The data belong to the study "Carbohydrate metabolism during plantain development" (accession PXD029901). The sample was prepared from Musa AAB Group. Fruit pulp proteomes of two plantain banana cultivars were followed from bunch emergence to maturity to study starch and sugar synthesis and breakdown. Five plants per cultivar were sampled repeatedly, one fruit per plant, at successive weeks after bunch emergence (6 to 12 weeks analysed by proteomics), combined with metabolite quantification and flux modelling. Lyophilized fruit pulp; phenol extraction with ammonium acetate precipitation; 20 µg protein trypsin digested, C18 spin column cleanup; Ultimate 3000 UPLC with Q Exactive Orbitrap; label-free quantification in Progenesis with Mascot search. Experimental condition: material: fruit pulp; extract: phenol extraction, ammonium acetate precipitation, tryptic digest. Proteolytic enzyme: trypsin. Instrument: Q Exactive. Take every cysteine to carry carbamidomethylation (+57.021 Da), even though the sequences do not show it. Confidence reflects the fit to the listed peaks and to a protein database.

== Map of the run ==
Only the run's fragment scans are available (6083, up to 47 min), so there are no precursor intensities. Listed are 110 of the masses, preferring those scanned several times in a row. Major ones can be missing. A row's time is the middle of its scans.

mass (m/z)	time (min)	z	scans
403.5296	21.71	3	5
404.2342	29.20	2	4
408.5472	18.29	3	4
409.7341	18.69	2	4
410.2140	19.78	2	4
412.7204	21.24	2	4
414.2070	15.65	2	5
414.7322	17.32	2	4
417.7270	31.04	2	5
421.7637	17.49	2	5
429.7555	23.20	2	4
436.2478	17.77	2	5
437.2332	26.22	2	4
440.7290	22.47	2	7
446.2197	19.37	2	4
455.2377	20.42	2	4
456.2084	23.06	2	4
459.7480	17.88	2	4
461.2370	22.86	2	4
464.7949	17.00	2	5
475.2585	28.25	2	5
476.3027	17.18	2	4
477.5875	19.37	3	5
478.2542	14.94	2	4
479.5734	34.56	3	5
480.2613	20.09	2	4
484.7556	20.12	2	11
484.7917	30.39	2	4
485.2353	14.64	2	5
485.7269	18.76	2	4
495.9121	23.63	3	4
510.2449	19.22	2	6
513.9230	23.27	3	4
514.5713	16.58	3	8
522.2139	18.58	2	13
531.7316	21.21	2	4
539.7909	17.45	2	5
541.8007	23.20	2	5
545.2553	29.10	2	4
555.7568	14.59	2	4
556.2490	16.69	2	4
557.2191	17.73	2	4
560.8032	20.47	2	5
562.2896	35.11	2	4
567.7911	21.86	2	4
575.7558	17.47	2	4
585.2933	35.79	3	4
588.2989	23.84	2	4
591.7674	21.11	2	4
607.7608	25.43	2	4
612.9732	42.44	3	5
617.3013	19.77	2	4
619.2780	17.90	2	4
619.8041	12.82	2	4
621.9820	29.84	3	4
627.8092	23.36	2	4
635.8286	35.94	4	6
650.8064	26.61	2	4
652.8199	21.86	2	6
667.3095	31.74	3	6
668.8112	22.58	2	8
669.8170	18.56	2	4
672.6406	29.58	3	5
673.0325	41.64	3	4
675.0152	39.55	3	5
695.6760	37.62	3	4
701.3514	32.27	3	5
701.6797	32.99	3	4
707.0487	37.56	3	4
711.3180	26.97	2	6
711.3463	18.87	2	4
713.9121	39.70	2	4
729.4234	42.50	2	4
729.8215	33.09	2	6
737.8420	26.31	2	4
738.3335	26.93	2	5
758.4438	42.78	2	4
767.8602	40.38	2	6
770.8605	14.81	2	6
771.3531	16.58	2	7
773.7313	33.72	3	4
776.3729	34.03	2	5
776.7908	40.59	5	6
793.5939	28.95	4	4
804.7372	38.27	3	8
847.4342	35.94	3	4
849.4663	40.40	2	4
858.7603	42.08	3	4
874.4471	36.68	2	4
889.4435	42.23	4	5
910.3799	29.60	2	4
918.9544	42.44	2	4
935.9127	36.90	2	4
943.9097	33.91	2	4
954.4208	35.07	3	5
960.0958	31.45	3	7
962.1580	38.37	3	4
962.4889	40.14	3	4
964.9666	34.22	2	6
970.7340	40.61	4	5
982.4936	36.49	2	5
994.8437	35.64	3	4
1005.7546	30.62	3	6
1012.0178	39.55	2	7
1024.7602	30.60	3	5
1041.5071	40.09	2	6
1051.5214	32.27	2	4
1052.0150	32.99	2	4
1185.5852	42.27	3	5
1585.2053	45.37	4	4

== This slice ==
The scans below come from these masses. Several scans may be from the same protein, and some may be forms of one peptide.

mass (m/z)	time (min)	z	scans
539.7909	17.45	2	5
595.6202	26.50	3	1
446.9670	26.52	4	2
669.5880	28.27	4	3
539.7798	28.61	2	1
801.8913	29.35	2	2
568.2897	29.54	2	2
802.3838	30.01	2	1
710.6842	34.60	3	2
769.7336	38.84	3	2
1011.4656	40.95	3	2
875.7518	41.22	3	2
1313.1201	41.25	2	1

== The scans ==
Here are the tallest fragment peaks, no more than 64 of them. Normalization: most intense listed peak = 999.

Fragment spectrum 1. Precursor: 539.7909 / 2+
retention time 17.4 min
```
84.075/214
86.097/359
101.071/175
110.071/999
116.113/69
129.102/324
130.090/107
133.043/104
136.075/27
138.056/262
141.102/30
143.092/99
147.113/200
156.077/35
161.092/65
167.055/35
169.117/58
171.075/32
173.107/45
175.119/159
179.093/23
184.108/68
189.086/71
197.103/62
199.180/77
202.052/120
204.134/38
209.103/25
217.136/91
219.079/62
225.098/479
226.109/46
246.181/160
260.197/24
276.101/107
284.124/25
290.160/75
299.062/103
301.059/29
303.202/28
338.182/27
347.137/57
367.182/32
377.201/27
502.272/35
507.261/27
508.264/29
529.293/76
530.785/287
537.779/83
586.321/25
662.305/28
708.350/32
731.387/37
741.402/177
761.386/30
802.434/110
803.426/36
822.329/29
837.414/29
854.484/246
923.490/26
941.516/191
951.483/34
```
Ions assigned:
ion	m/z
y1	175.12
y7	741.40
y8	854.48
y9	941.52
b2	225.10
b3	338.18
a2	197.10
precursor-H2O 2+	530.79
immonium L/I	86.10
immonium Q	101.07
immonium H	110.07
Peptide: HSLGAQNPVR, near certain
Protein: Uncharacterized protein (A0A804LB46, Musa acuminata)

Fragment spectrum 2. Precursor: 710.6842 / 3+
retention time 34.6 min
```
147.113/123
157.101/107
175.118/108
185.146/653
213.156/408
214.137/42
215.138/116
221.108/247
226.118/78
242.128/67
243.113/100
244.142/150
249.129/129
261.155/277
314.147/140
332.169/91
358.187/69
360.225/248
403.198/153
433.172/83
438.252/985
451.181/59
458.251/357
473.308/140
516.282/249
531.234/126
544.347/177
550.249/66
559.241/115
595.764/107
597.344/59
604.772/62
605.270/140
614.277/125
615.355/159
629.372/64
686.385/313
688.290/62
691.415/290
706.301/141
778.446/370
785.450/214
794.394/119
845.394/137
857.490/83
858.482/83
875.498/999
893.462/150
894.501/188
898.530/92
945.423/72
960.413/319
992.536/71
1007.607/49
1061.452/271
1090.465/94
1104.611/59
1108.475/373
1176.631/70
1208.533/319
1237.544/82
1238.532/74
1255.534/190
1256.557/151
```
Ions assigned:
ion	m/z
y1	147.11
y2	261.16
y3	360.23
y4	473.31
y5	544.35
y6	691.42
y7	778.45
y8	875.50
y8 2+	438.25
b4	451.18
b5	550.25
b10	1108.48
b11	1255.53
y8-H2O	857.49
y8-NH3	858.48
b4-H2O	433.17
b10-H2O	1090.47
b11-H2O	1237.54
b11-NH3	1238.53
internal PSFA	403.20
internal PSFAL	516.28
Peptide: YGTEVKDEEGFPSFALVNK, near certain
Protein: Uncharacterized protein (A0A804LB46, Musa acuminata)

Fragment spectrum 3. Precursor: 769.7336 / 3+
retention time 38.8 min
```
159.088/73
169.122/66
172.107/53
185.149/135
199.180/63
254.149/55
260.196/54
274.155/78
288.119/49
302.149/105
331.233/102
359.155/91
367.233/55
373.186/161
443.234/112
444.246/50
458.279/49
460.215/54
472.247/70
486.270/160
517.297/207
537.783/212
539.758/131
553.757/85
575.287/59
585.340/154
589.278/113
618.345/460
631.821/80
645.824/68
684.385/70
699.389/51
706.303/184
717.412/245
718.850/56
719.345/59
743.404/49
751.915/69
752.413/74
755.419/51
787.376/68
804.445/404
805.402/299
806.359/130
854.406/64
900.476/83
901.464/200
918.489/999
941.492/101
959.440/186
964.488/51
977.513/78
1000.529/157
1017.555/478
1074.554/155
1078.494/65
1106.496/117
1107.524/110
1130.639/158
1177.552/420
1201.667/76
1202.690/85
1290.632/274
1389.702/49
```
Ions assigned:
ion	m/z
y2	260.20
y3	331.23
y5	517.30
y6	618.35
y7	717.41
y8	804.45
y9	918.49
y10	1017.56
y11	1130.64
y12	1201.67
y15 2+	751.92
b9	959.44
b10 2+	553.76
b11	1177.55
b11 2+	589.28
b12	1290.63
b12 2+	645.82
b13	1389.70
y9-H2O	900.48
y9-NH3	901.46
y10-NH3	1000.53
y15-NH3 2+	743.40
internal TGE	288.12
internal GFP	302.15
internal TGEA	359.16
internal PGFA	373.19
internal PGFAL	486.27
internal PGFALV	585.34
y15 2+ M+1	752.41
Peptide: VKDEEGFPGFALVNSVTGEAIK, near certain
Protein: Uncharacterized protein (A0A804LB46, Musa acuminata)

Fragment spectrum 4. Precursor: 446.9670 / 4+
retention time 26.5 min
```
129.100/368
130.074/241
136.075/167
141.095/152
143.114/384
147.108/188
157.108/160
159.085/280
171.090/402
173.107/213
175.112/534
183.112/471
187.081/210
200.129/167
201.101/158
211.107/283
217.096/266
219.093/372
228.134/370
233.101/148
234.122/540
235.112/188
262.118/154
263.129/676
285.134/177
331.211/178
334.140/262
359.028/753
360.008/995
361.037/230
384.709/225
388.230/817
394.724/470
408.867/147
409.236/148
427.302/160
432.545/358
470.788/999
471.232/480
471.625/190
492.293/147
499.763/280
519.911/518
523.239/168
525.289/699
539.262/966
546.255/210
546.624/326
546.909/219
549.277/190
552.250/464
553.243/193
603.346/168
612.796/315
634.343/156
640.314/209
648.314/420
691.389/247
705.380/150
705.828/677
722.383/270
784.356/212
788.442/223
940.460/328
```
Ions assigned:
ion	m/z
y3	331.21
y4	388.23
y5	525.29
y6	640.31
y7 2+	384.71
y9	940.46
y10 2+	539.26
y11 2+	612.80
y11 3+	408.87
y12 2+	648.31
y12 3+	432.55
y13 2+	705.83
y14 3+	519.91
b2	228.13
y1-H2O	157.11
b2-NH3	211.11
internal FDA	334.14
Peptide: LNFDAFHGDKDHGGVR, near certain
Protein: Uncharacterized protein (A0A804LB46, Musa acuminata)

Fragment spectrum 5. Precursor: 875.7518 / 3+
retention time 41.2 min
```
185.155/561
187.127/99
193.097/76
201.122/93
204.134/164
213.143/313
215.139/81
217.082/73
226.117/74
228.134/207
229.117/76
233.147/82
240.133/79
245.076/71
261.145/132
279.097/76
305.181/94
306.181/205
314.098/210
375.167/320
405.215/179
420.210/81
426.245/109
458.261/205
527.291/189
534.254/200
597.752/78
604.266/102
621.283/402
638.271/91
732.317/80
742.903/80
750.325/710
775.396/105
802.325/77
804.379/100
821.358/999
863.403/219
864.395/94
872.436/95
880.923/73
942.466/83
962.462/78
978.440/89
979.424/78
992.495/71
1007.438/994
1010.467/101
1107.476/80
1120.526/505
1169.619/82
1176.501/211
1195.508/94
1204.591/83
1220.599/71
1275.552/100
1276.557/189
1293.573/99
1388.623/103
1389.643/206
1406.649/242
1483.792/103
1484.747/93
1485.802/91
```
Ions assigned:
ion	m/z
y2	204.13
y3	305.18
y4	420.21
y5	534.25
y6	621.28
y7	750.33
y8	821.36
y9	1007.44
y10	1120.53
b8	962.46
b12	1406.65
y6-NH3	604.27
y7-H2O	732.32
b12-H2O	1388.62
internal LD-CO	201.12
internal ES	217.08
internal LD	229.12
internal DE	245.08
internal DY	279.10
internal PYN	375.17
Peptide: LVPYNPDYLDESVLWAESNDTGK, near certain
Protein: Uncharacterized protein (A0A804LB46, Musa acuminata)

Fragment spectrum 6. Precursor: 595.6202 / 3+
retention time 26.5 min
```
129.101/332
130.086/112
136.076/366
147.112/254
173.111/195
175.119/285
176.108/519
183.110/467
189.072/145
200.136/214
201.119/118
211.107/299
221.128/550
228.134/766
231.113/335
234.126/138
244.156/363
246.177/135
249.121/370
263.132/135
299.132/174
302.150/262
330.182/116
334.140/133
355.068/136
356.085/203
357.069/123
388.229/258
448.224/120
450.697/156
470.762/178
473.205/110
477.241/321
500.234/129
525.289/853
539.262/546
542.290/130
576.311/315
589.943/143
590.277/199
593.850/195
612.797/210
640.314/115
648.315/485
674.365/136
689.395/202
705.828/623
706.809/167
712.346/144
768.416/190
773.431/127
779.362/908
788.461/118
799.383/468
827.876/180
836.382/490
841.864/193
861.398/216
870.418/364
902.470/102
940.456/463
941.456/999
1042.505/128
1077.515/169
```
Same neutral mass as scan 4, at another charge and at about the same time. Shared peaks include that scan's y4, y5, y6, y9, y10 2+, y11 2+, y12 2+ and y13 2+.
Ions assigned:
ion	m/z
y1	175.12
y4	388.23
y5	525.29
y6	640.31
y7	768.42
y9	940.46
y10	1077.52
y10 2+	539.26
y11 2+	612.80
y12 2+	648.32
y13 2+	705.83
y14 2+	779.36
y15 2+	836.38
b2	228.13
y15-NH3 2+	827.88
b2-NH3	211.11
b4-NH3	473.21
precursor-NH3 3+	589.94
internal FDA	334.14
precursor-NH3 3+ M+1	590.28
Peptide: LNFDAFHGDKDHGGVR, near certain
Protein: Uncharacterized protein (A0A804LB46, Musa acuminata)

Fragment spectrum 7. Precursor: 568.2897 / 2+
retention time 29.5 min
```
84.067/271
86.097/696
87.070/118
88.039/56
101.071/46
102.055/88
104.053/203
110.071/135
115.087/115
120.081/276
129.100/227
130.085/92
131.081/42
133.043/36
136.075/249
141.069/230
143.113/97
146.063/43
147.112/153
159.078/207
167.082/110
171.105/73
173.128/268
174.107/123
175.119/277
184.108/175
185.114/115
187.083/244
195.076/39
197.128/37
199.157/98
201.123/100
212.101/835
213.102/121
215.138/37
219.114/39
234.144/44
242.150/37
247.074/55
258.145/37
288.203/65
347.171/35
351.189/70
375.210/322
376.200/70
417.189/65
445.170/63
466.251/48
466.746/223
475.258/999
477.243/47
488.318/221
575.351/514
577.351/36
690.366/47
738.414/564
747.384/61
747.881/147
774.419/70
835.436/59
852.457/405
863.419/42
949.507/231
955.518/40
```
Ions assigned:
ion	m/z
y1	175.12
y2	288.20
y4	488.32
y5	575.35
y6	738.41
y7	852.46
y8	949.51
y8 2+	475.26
y7-NH3	835.44
y8-H2O 2+	466.25
y8-NH3 2+	466.75
a2	159.08
internal SL-CO	173.13
internal PN-CO	184.11
internal SL	201.12
internal PN	212.10
immonium L/I	86.10
immonium D	88.04
immonium Y	136.08
Peptide: ADPNYSLSIR, near certain
Protein: Uncharacterized protein (A0A804LB46, Musa acuminata)

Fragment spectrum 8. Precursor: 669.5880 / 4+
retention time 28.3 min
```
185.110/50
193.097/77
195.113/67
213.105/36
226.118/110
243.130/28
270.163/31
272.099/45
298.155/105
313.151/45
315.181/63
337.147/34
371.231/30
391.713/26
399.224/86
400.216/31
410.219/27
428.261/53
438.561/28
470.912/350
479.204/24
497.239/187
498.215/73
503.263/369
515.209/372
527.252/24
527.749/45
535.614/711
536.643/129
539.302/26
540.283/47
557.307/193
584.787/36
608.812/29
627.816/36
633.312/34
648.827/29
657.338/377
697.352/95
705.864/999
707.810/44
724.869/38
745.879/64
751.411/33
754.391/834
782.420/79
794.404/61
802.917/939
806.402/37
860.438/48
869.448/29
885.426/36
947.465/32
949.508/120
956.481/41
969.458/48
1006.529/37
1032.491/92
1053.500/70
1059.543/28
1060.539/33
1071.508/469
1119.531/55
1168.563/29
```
Ions assigned:
ion	m/z
y11 2+	608.81
y12 2+	657.34
y12 3+	438.56
y13 2+	705.86
y13 3+	470.91
y14 2+	754.39
y14 3+	503.26
y15 2+	802.92
y15 3+	535.61
y16 2+	860.44
y18 2+	947.47
b2	315.18
b3	428.26
b4	557.31
b6	782.42
b6 2+	391.71
b7	869.45
b8	956.48
b9	1071.51
b10	1168.56
b10 2+	584.79
b11 2+	633.31
y12-NH3 2+	648.83
y13-NH3 2+	697.35
y14-NH3 2+	745.88
y15-NH3 2+	794.40
b2-NH3	298.16
b4-H2O	539.30
b4-NH3	540.28
b9-H2O	1053.50
b9-H2O 2+	527.25
b9-NH3 2+	527.75
internal PP	195.11
internal PQ	226.12
internal PQS	313.15
internal KIE	371.23
internal PQSSD	515.21
Peptide: WKIEPQSSDPPPPTNYAGGRPPQR, very likely
Protein: Uncharacterized protein (A0A804LB46, Musa acuminata)

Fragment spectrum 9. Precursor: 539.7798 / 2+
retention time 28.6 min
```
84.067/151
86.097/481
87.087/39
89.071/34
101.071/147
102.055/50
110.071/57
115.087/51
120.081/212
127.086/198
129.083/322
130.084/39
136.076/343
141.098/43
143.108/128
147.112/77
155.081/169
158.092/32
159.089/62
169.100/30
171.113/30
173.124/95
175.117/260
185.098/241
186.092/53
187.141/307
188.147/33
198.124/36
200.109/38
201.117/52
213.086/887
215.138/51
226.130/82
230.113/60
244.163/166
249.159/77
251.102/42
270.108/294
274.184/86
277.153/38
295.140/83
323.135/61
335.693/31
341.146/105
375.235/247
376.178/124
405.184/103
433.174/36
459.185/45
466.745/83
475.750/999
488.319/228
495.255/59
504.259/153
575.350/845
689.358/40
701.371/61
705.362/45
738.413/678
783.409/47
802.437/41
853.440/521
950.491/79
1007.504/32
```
Ions assigned:
ion	m/z
y1	175.12
y2	274.18
y3	375.24
y4	488.32
y5	575.35
y6	738.41
y7	853.44
y8	950.49
y8 2+	475.75
y9	1007.50
y9 2+	504.26
b4	341.15
y1-NH3	158.09
y8-H2O 2+	466.75
y9-H2O 2+	495.26
b4-H2O	323.14
a2	101.07
a3	198.12
internal GP-CO	127.09
internal GP	155.08
internal PD	213.09
internal LT	215.14
internal YS	251.10
internal GPD	270.11
internal GPDY	433.17
immonium L/I	86.10
immonium Y	136.08
Peptide: AGPDYSLTVR, near certain
Protein: Uncharacterized protein (A0A804LB46, Musa acuminata)

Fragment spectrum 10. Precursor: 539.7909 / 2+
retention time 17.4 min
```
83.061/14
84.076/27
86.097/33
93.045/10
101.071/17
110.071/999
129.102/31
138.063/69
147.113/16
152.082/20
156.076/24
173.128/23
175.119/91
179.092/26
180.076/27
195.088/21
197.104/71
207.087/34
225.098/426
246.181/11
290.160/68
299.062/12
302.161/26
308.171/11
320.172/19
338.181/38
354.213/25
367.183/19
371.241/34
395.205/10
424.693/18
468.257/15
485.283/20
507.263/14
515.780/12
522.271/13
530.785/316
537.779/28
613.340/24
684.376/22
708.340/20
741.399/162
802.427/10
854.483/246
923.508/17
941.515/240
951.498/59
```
The same precursor as scan 1 and at about the same time. Recurring here: scan 1's b2, b3, y1, y7, y8 and y9.
Ions assigned:
ion	m/z
y1	175.12
y3	371.24
y4	485.28
y5	613.34
y6	684.38
y7	741.40
y8	854.48
y9	941.52
b2	225.10
b3	338.18
b4	395.21
b7	708.34
y3-NH3	354.21
y4-NH3	468.26
y9-H2O	923.51
b2-H2O	207.09
b3-H2O	320.17
a2	197.10
precursor-H2O 2+	530.79
immonium L/I	86.10
immonium Q	101.07
immonium H	110.07
Peptide: HSLGAQNPVR, near certain
Protein: Uncharacterized protein (A0A804LB46, Musa acuminata)

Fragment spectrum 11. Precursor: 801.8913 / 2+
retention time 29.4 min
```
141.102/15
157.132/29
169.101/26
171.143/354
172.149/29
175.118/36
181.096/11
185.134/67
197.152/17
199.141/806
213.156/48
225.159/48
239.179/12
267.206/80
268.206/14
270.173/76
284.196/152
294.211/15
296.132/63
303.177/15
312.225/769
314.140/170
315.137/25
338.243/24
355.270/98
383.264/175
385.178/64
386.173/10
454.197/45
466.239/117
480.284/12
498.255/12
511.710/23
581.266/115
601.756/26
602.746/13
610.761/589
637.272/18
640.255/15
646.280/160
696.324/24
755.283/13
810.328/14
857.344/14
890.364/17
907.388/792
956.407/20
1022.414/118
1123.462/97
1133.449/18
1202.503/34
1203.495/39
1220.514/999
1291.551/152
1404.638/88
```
Ions assigned:
ion	m/z
y1	175.12
y2	303.18
y3	466.24
y4	581.27
y6	810.33
y7	907.39
y7 2+	454.20
y8	1022.41
y8 2+	511.71
y9	1123.46
y10	1220.51
y10 2+	610.76
y11	1291.55
y11 2+	646.28
y12	1404.64
b2	199.14
b3	312.23
b4	383.26
y7-NH3	890.36
y10-H2O	1202.50
y10-NH3	1203.50
y10-H2O 2+	601.76
y11-H2O 2+	637.27
a4	355.27
internal VLA	284.20
internal PTDPND	640.26
Peptide: VVLAPTDPNDDYQR, near certain
Protein: Uncharacterized protein (A0A804LB46, Musa acuminata)

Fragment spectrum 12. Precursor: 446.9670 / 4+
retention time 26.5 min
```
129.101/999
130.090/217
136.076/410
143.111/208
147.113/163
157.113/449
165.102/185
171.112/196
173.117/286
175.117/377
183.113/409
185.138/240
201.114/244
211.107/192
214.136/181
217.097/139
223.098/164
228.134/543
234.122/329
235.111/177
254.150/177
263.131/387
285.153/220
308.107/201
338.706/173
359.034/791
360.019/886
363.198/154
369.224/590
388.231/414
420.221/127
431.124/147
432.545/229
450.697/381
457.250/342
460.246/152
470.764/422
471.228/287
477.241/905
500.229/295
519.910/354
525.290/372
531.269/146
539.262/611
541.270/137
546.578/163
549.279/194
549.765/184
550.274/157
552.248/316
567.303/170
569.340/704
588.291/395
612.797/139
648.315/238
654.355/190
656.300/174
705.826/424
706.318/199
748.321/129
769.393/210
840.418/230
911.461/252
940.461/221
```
The same precursor as scan 4 and at about the same time. The peaks in common include scan 4's y5, y9, y10 2+, y11 2+, y12 2+, y12 3+, y13 2+ and y14 3+.
Ions assigned:
ion	m/z
y1	175.12
y4	388.23
y5	525.29
y9	940.46
y10 2+	539.26
y11 2+	612.80
y12 2+	648.32
y12 3+	432.55
y13 2+	705.83
y14 3+	519.91
b2	228.13
b2-NH3	211.11
Peptide: LNFDAFHGDKDHGGVR, near certain
Protein: Uncharacterized protein (A0A804LB46, Musa acuminata)

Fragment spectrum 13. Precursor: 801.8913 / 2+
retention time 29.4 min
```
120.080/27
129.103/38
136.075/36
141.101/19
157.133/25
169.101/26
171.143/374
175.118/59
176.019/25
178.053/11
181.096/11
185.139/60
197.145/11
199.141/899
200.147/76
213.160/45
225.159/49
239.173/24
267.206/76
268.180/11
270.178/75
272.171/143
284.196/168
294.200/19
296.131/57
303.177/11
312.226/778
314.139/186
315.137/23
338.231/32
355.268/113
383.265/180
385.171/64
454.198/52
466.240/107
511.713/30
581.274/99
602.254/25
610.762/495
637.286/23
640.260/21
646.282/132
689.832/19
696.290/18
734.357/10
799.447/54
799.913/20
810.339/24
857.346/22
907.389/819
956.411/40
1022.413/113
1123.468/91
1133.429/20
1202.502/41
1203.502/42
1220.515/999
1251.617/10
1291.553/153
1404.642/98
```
The same precursor as scan 11 and at about the same time. Shared peaks include scan 11's y8, y8 2+, y9, y10, y10 2+, y11, y11 2+ and y12.
Ions assigned:
ion	m/z
y1	175.12
y2	303.18
y3	466.24
y4	581.27
y5	696.29
y6	810.34
y7	907.39
y7 2+	454.20
y8	1022.41
y8 2+	511.71
y9	1123.47
y10	1220.52
y10 2+	610.76
y11	1291.55
y11 2+	646.28
y12	1404.64
b2	199.14
b3	312.23
b4	383.27
y10-H2O	1202.50
y10-NH3	1203.50
y10-NH3 2+	602.25
a4	355.27
internal VL	213.16
internal VLA	284.20
internal APTD	385.17
internal PTDPND	640.26
immonium Y	136.08
Peptide: VVLAPTDPNDDYQR, near certain
Protein: Uncharacterized protein (A0A804LB46, Musa acuminata)

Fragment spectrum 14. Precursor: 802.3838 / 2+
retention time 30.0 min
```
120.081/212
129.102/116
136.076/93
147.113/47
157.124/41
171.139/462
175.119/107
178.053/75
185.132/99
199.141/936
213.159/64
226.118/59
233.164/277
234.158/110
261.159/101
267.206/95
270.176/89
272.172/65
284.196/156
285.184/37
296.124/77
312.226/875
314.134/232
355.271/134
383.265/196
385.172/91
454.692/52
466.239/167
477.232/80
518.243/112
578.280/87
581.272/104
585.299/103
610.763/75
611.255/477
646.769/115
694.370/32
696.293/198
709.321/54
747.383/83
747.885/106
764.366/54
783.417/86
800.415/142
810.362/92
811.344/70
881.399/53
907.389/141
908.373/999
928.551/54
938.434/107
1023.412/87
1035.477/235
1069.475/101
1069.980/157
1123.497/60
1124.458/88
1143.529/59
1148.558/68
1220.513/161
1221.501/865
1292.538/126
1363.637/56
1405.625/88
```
Against scan 11, the neutral mass is about 0.98 Da heavier. Shared peaks include scan 11's b2, b3, b4, y1, y3 and y4. Moved by the same mass, divided by the ion's charge: that scan's y7 to 908.37, y7 2+ to 454.69, y8 to 1023.41, y9 to 1124.46, y10 to 1221.50.
Ions assigned:
ion	m/z
y1	175.12
y3	466.24
y4	581.27
y5	696.29
y7	908.37
y7 2+	454.69
y8	1023.41
y9	1124.46
y10	1221.50
y10 2+	611.26
y11	1292.54
y11 2+	646.77
y12	1405.63
b2	199.14
b3	312.23
b4	383.27
a4	355.27
internal VL	213.16
internal VLA	284.20
internal PTD-H2O	296.12
internal PTD	314.13
internal APTD	385.17
immonium Y	136.08
Peptide: VVLAPTDPN(+0.98)DDYQR, near certain
Protein: Uncharacterized protein (A0A804LB46, Musa acuminata)

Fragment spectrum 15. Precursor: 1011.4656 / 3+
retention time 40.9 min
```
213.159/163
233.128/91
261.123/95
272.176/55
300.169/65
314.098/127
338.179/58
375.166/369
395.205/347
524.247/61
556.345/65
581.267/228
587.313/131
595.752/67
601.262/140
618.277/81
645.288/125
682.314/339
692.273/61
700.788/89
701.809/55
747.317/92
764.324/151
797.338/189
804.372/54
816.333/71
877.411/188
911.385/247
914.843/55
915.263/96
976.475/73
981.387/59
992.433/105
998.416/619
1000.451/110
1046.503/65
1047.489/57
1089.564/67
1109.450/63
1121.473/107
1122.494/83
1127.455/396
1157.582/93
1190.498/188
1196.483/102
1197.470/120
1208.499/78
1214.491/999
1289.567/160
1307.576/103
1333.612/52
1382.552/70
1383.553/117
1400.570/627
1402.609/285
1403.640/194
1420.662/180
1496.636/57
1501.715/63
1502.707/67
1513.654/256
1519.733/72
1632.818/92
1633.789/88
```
Ions assigned:
ion	m/z
y2	338.18
y3	395.21
y4	524.25
y5	581.27
y6	682.31
y7	797.34
y8	911.39
y9	998.42
y10	1127.46
y11	1214.49
y12	1400.57
y12 2+	700.79
y13	1513.65
b2	213.16
b5	587.31
b8	976.48
b9	1089.56
b12	1420.66
b13	1519.73
b14	1632.82
y9-NH3	981.39
y10-H2O	1109.45
y11-H2O	1196.48
y11-NH3	1197.47
y12-H2O	1382.55
y12-NH3	1383.55
y12-NH3 2+	692.27
y13-NH3	1496.64
b12-NH3	1403.64
b13-H2O	1501.72
b13-NH3	1502.71
internal PY-CO	233.13
internal PY	261.12
internal LW-CO	272.18
internal LW	300.17
internal PYN	375.17
internal PYNPE	601.26
internal PEYLD	618.28
internal PEYLDE	747.32
internal PYNPEY	764.32
Peptide: LVPYNPEYLDESVLWSESNDTGEGYR, near certain
Protein: Uncharacterized protein (A0A804LB46, Musa acuminata)

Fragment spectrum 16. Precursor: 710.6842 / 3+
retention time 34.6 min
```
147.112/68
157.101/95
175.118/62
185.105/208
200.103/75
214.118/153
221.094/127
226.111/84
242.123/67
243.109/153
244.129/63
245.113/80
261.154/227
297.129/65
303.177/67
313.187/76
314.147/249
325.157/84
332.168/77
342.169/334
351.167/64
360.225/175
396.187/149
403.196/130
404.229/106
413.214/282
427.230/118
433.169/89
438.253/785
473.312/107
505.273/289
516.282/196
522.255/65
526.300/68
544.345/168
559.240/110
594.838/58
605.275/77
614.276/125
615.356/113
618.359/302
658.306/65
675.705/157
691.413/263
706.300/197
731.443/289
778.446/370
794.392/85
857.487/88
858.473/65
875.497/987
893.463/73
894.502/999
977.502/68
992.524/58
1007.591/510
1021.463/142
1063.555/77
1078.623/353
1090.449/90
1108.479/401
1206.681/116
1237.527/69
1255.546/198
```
The same precursor as scan 2 and at about the same time. Shared peaks include that scan's y2, y3, y4, y5, y6, y7, y8 and y8 2+.
Ions assigned:
ion	m/z
y1	147.11
y2	261.15
y3	360.23
y4	473.31
y5	544.35
y6	691.41
y7	778.45
y8	875.50
y8 2+	438.25
b2	221.09
b10	1108.48
b11	1255.55
y2-NH3	244.13
y8-H2O	857.49
y8-NH3	858.47
b4-H2O	433.17
b11-H2O	1237.53
internal PSFA	403.20
internal PSFAL	516.28
Peptide: YGTEVKDEEGFPSFALVNK, near certain
Protein: Uncharacterized protein (A0A804LB46, Musa acuminata)
Likely interfering peptide: VNQAIYLLTTGAR [z=2] - y1 175.12, b2 214.12, y3 303.18, b4 413.21, y5 505.27, b5 526.30, y6 618.36, y7 731.44, y8 894.50, y9 1007.59, y10 1078.62, y11 1206.68

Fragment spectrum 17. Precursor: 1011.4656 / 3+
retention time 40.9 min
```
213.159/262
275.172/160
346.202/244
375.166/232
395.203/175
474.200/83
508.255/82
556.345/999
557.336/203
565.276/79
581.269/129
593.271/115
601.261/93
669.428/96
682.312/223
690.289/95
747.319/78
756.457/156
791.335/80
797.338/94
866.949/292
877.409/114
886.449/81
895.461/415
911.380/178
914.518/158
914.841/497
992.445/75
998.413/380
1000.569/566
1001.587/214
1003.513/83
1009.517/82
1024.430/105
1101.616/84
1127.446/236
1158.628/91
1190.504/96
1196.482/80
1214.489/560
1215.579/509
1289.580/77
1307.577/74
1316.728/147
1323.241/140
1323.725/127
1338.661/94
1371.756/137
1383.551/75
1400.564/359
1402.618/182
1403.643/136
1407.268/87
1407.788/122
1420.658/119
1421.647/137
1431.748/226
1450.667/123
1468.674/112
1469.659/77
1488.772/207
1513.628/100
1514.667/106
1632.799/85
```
The same precursor as scan 15 and at about the same time. The peaks in common include that scan's y6, y7, y8, y9, y10, y11, y12 and y13.
Ions assigned:
ion	m/z
y3	395.20
y5	581.27
y6	682.31
y7	797.34
y8	911.38
y9	998.41
y10	1127.45
y11	1214.49
y12	1400.56
y13	1513.63
b2	213.16
b12	1420.66
b14	1632.80
y11-H2O	1196.48
y12-NH3	1383.55
b12-NH3	1403.64
internal PYN	375.17
internal PYNPE	601.26
internal PEYLDE	747.32
Peptide: LVPYNPEYLDESVLWSESNDTGEGYR, very likely
Protein: Uncharacterized protein (A0A804LB46, Musa acuminata)

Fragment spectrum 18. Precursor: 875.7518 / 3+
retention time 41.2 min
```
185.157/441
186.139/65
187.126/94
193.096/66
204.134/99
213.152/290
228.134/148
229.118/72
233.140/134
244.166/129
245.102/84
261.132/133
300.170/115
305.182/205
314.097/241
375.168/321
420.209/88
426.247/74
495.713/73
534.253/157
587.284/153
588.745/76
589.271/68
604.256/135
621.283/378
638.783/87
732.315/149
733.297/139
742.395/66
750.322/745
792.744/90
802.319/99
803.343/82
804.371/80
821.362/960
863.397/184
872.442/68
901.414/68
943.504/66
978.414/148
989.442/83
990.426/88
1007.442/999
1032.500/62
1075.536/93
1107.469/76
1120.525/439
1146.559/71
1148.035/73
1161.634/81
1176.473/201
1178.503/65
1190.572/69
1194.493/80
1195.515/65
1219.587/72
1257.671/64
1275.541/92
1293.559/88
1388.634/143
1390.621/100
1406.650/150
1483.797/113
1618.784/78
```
The same precursor as scan 5 and at about the same time. Shared peaks include scan 5's y3, y4, y5, y6, y7, y8, y9 and y10.
Ions assigned:
ion	m/z
y2	204.13
y3	305.18
y4	420.21
y5	534.25
y6	621.28
y7	750.32
y8	821.36
y9	1007.44
y10	1120.53
y11	1219.59
b9	1075.54
b10	1190.57
b12	1406.65
b14	1618.78
y6-NH3	604.26
y7-H2O	732.32
y7-NH3	733.30
y8-H2O	803.34
y9-H2O	989.44
y9-NH3	990.43
y9-NH3 2+	495.71
b12-H2O	1388.63
internal LD	229.12
internal LW	300.17
internal PYN	375.17
Peptide: LVPYNPDYLDESVLWAESNDTGK, near certain
Protein: Uncharacterized protein (A0A804LB46, Musa acuminata)

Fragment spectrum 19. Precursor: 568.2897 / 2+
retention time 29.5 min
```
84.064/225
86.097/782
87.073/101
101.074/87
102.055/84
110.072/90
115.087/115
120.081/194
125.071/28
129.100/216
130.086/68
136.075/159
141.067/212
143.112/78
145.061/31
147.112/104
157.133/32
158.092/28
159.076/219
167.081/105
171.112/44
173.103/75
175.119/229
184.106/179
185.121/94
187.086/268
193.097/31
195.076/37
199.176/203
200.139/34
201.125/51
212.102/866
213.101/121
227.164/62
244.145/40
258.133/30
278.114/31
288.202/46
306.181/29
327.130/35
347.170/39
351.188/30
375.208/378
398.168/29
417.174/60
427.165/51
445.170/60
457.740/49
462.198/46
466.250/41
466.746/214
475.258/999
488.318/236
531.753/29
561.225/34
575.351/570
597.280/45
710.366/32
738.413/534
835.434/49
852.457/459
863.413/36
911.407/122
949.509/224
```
The same precursor as scan 7 and at about the same time. Shared peaks include that scan's y1, y2, y4, y5, y6, y7, y8 and y8 2+.
Ions assigned:
ion	m/z
y1	175.12
y2	288.20
y4	488.32
y5	575.35
y6	738.41
y7	852.46
y8	949.51
y8 2+	475.26
b4	398.17
b5	561.23
y1-NH3	158.09
y7-NH3	835.43
y8-H2O 2+	466.25
y8-NH3 2+	466.75
a2	159.08
internal PN-CO	184.11
internal SL	201.13
internal PN	212.10
internal NY	278.11
internal DPN	327.13
internal PNYS	462.20
immonium L/I	86.10
immonium Y	136.08
Peptide: ADPNYSLSIR, near certain
Protein: Uncharacterized protein (A0A804LB46, Musa acuminata)

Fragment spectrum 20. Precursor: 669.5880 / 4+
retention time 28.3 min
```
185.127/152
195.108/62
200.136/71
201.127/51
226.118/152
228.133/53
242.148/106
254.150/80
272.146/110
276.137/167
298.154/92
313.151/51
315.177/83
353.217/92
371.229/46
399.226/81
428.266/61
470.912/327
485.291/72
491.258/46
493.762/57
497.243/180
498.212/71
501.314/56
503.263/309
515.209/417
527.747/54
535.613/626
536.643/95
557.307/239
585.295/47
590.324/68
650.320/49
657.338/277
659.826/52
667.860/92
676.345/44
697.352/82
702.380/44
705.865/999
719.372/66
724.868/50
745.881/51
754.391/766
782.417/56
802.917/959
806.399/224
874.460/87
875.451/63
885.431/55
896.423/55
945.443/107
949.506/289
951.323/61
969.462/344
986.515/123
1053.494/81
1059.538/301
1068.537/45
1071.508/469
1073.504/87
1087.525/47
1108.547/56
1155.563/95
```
Same precursor as scan 8 and at about the same time. Shared peaks include that scan's b9, y12 2+, y13 2+, y13 3+, y14 2+, y14 3+, y15 2+ and y15 3+.
Ions assigned:
ion	m/z
y12 2+	657.34
y13 2+	705.87
y13 3+	470.91
y14 2+	754.39
y14 3+	503.26
y15 2+	802.92
y15 3+	535.61
b2	315.18
b3	428.27
b4	557.31
b6	782.42
b9	1071.51
y13-NH3 2+	697.35
y14-NH3 2+	745.88
b2-NH3	298.15
b9-H2O	1053.49
b9-NH3 2+	527.75
internal PQ	226.12
internal PQS	313.15
internal KIE-H2O	353.22
internal KIE	371.23
internal PQSSD	515.21
Peptide: WKIEPQSSDPPPPTNYAGGRPPQR, very likely
Protein: Uncharacterized protein (A0A804LB46, Musa acuminata)

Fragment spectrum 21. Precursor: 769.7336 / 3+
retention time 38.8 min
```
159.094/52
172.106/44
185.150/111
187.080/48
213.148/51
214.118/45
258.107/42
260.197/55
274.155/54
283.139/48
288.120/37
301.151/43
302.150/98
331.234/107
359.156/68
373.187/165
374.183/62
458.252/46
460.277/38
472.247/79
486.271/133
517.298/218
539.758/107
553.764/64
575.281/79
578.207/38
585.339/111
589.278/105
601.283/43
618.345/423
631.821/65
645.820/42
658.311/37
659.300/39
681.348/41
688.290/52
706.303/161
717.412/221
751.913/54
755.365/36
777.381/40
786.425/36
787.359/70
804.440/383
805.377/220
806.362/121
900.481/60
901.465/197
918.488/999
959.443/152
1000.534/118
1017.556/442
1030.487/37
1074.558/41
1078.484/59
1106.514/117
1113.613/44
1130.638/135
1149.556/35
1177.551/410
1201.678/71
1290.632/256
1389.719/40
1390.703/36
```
The same precursor as scan 3 and at about the same time. Recurring here: scan 3's y6, y7, y8, y9, y10, y11, y12 and y15 2+.
Ions assigned:
ion	m/z
y2	260.20
y3	331.23
y4	460.28
y5	517.30
y6	618.35
y7	717.41
y8	804.44
y9	918.49
y10	1017.56
y11	1130.64
y12	1201.68
y15 2+	751.91
b5	601.28
b6	658.31
b7	805.38
b9	959.44
b10	1106.51
b10 2+	553.76
b11	1177.55
b11 2+	589.28
b12	1290.63
b12 2+	645.82
b13	1389.72
y9-H2O	900.48
y9-NH3	901.47
y10-NH3	1000.53
y11-NH3	1113.61
b7-H2O	787.36
a7	777.38
a11	1149.56
internal VN	214.12
internal GEA	258.11
internal VNS-H2O	283.14
internal TGE	288.12
internal VNS	301.15
internal GFP	302.15
internal TGEA	359.16
internal PGFA	373.19
internal PGFAL	486.27
internal PGFALV	585.34
Peptide: VKDEEGFPGFALVNSVTGEAIK, near certain
Protein: Uncharacterized protein (A0A804LB46, Musa acuminata)

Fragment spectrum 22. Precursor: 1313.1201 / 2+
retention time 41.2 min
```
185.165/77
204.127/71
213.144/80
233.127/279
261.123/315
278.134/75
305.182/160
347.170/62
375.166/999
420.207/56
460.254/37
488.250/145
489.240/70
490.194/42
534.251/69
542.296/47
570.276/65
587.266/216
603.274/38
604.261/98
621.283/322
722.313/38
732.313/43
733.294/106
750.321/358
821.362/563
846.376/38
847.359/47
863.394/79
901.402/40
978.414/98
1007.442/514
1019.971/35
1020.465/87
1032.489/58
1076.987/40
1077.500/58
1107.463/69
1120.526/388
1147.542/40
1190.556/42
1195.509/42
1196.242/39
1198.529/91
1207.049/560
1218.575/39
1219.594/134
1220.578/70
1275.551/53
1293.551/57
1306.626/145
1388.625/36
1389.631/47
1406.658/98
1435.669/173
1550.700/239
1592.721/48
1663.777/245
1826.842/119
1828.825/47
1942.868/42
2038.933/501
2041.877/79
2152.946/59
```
Same neutral mass as scan 5, in a different charge state and at about the same time. Shared peaks include that scan's y3, y4, y5, y6, y7, y8, y9 and y10.
Ions assigned:
ion	m/z
y3	305.18
y4	420.21
y5	534.25
y6	621.28
y7	750.32
y8	821.36
y9	1007.44
y10	1120.53
y11	1219.59
y12	1306.63
y13	1435.67
y14	1550.70
y15	1663.78
y16	1826.84
y18	2038.93
y18 2+	1019.97
y19 2+	1076.99
y21 2+	1207.05
b12	1406.66
y6-H2O	603.27
y6-NH3	604.26
y7-H2O	732.31
y7-NH3	733.29
y21-NH3 2+	1198.53
b12-H2O	1388.63
b12-NH3	1389.63
a2	185.17
internal PY-CO	233.13
internal PY	261.12
internal PYN	375.17
internal YNPD	490.19
Peptide: LVPYNPDYLDESVLWAESNDTGK, near certain
Protein: Uncharacterized protein (A0A804LB46, Musa acuminata)

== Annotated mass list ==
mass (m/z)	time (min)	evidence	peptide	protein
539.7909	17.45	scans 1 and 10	HSLGAQNPVR	Uncharacterized protein (A0A804LB46)
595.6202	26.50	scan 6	LNFDAFHGDKDHGGVR	Uncharacterized protein (A0A804LB46)
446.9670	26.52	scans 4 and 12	LNFDAFHGDKDHGGVR	Uncharacterized protein (A0A804LB46)
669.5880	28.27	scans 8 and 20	WKIEPQSSDPPPPTNYAGGRPPQR	Uncharacterized protein (A0A804LB46)
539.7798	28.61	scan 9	AGPDYSLTVR	Uncharacterized protein (A0A804LB46)
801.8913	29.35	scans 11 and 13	VVLAPTDPNDDYQR	Uncharacterized protein (A0A804LB46)
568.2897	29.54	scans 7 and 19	ADPNYSLSIR	Uncharacterized protein (A0A804LB46)
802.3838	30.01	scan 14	VVLAPTDPN(+0.98)DDYQR	Uncharacterized protein (A0A804LB46)
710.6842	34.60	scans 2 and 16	YGTEVKDEEGFPSFALVNK	Uncharacterized protein (A0A804LB46)
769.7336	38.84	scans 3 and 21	VKDEEGFPGFALVNSVTGEAIK	Uncharacterized protein (A0A804LB46)
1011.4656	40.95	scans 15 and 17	LVPYNPEYLDESVLWSESNDTGEGYR	Uncharacterized protein (A0A804LB46)
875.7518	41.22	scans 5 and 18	LVPYNPDYLDESVLWAESNDTGK	Uncharacterized protein (A0A804LB46)
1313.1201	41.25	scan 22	LVPYNPDYLDESVLWAESNDTGK	Uncharacterized protein (A0A804LB46)

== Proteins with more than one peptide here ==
- Scans 1, 2, 3, 4, 5, 6, 7, 8, 9, 10, 11, 12, 13, 14, 15, 16, 17, 18, 19, 20, 21 and 22: 10 peptides of Uncharacterized protein (A0A804LB46, Musa acuminata). These scans cover residues 34-43, 71-125, 138-153, 171-194, 202-211, 215-228, 235-253 and 271-296 of its 344 residues.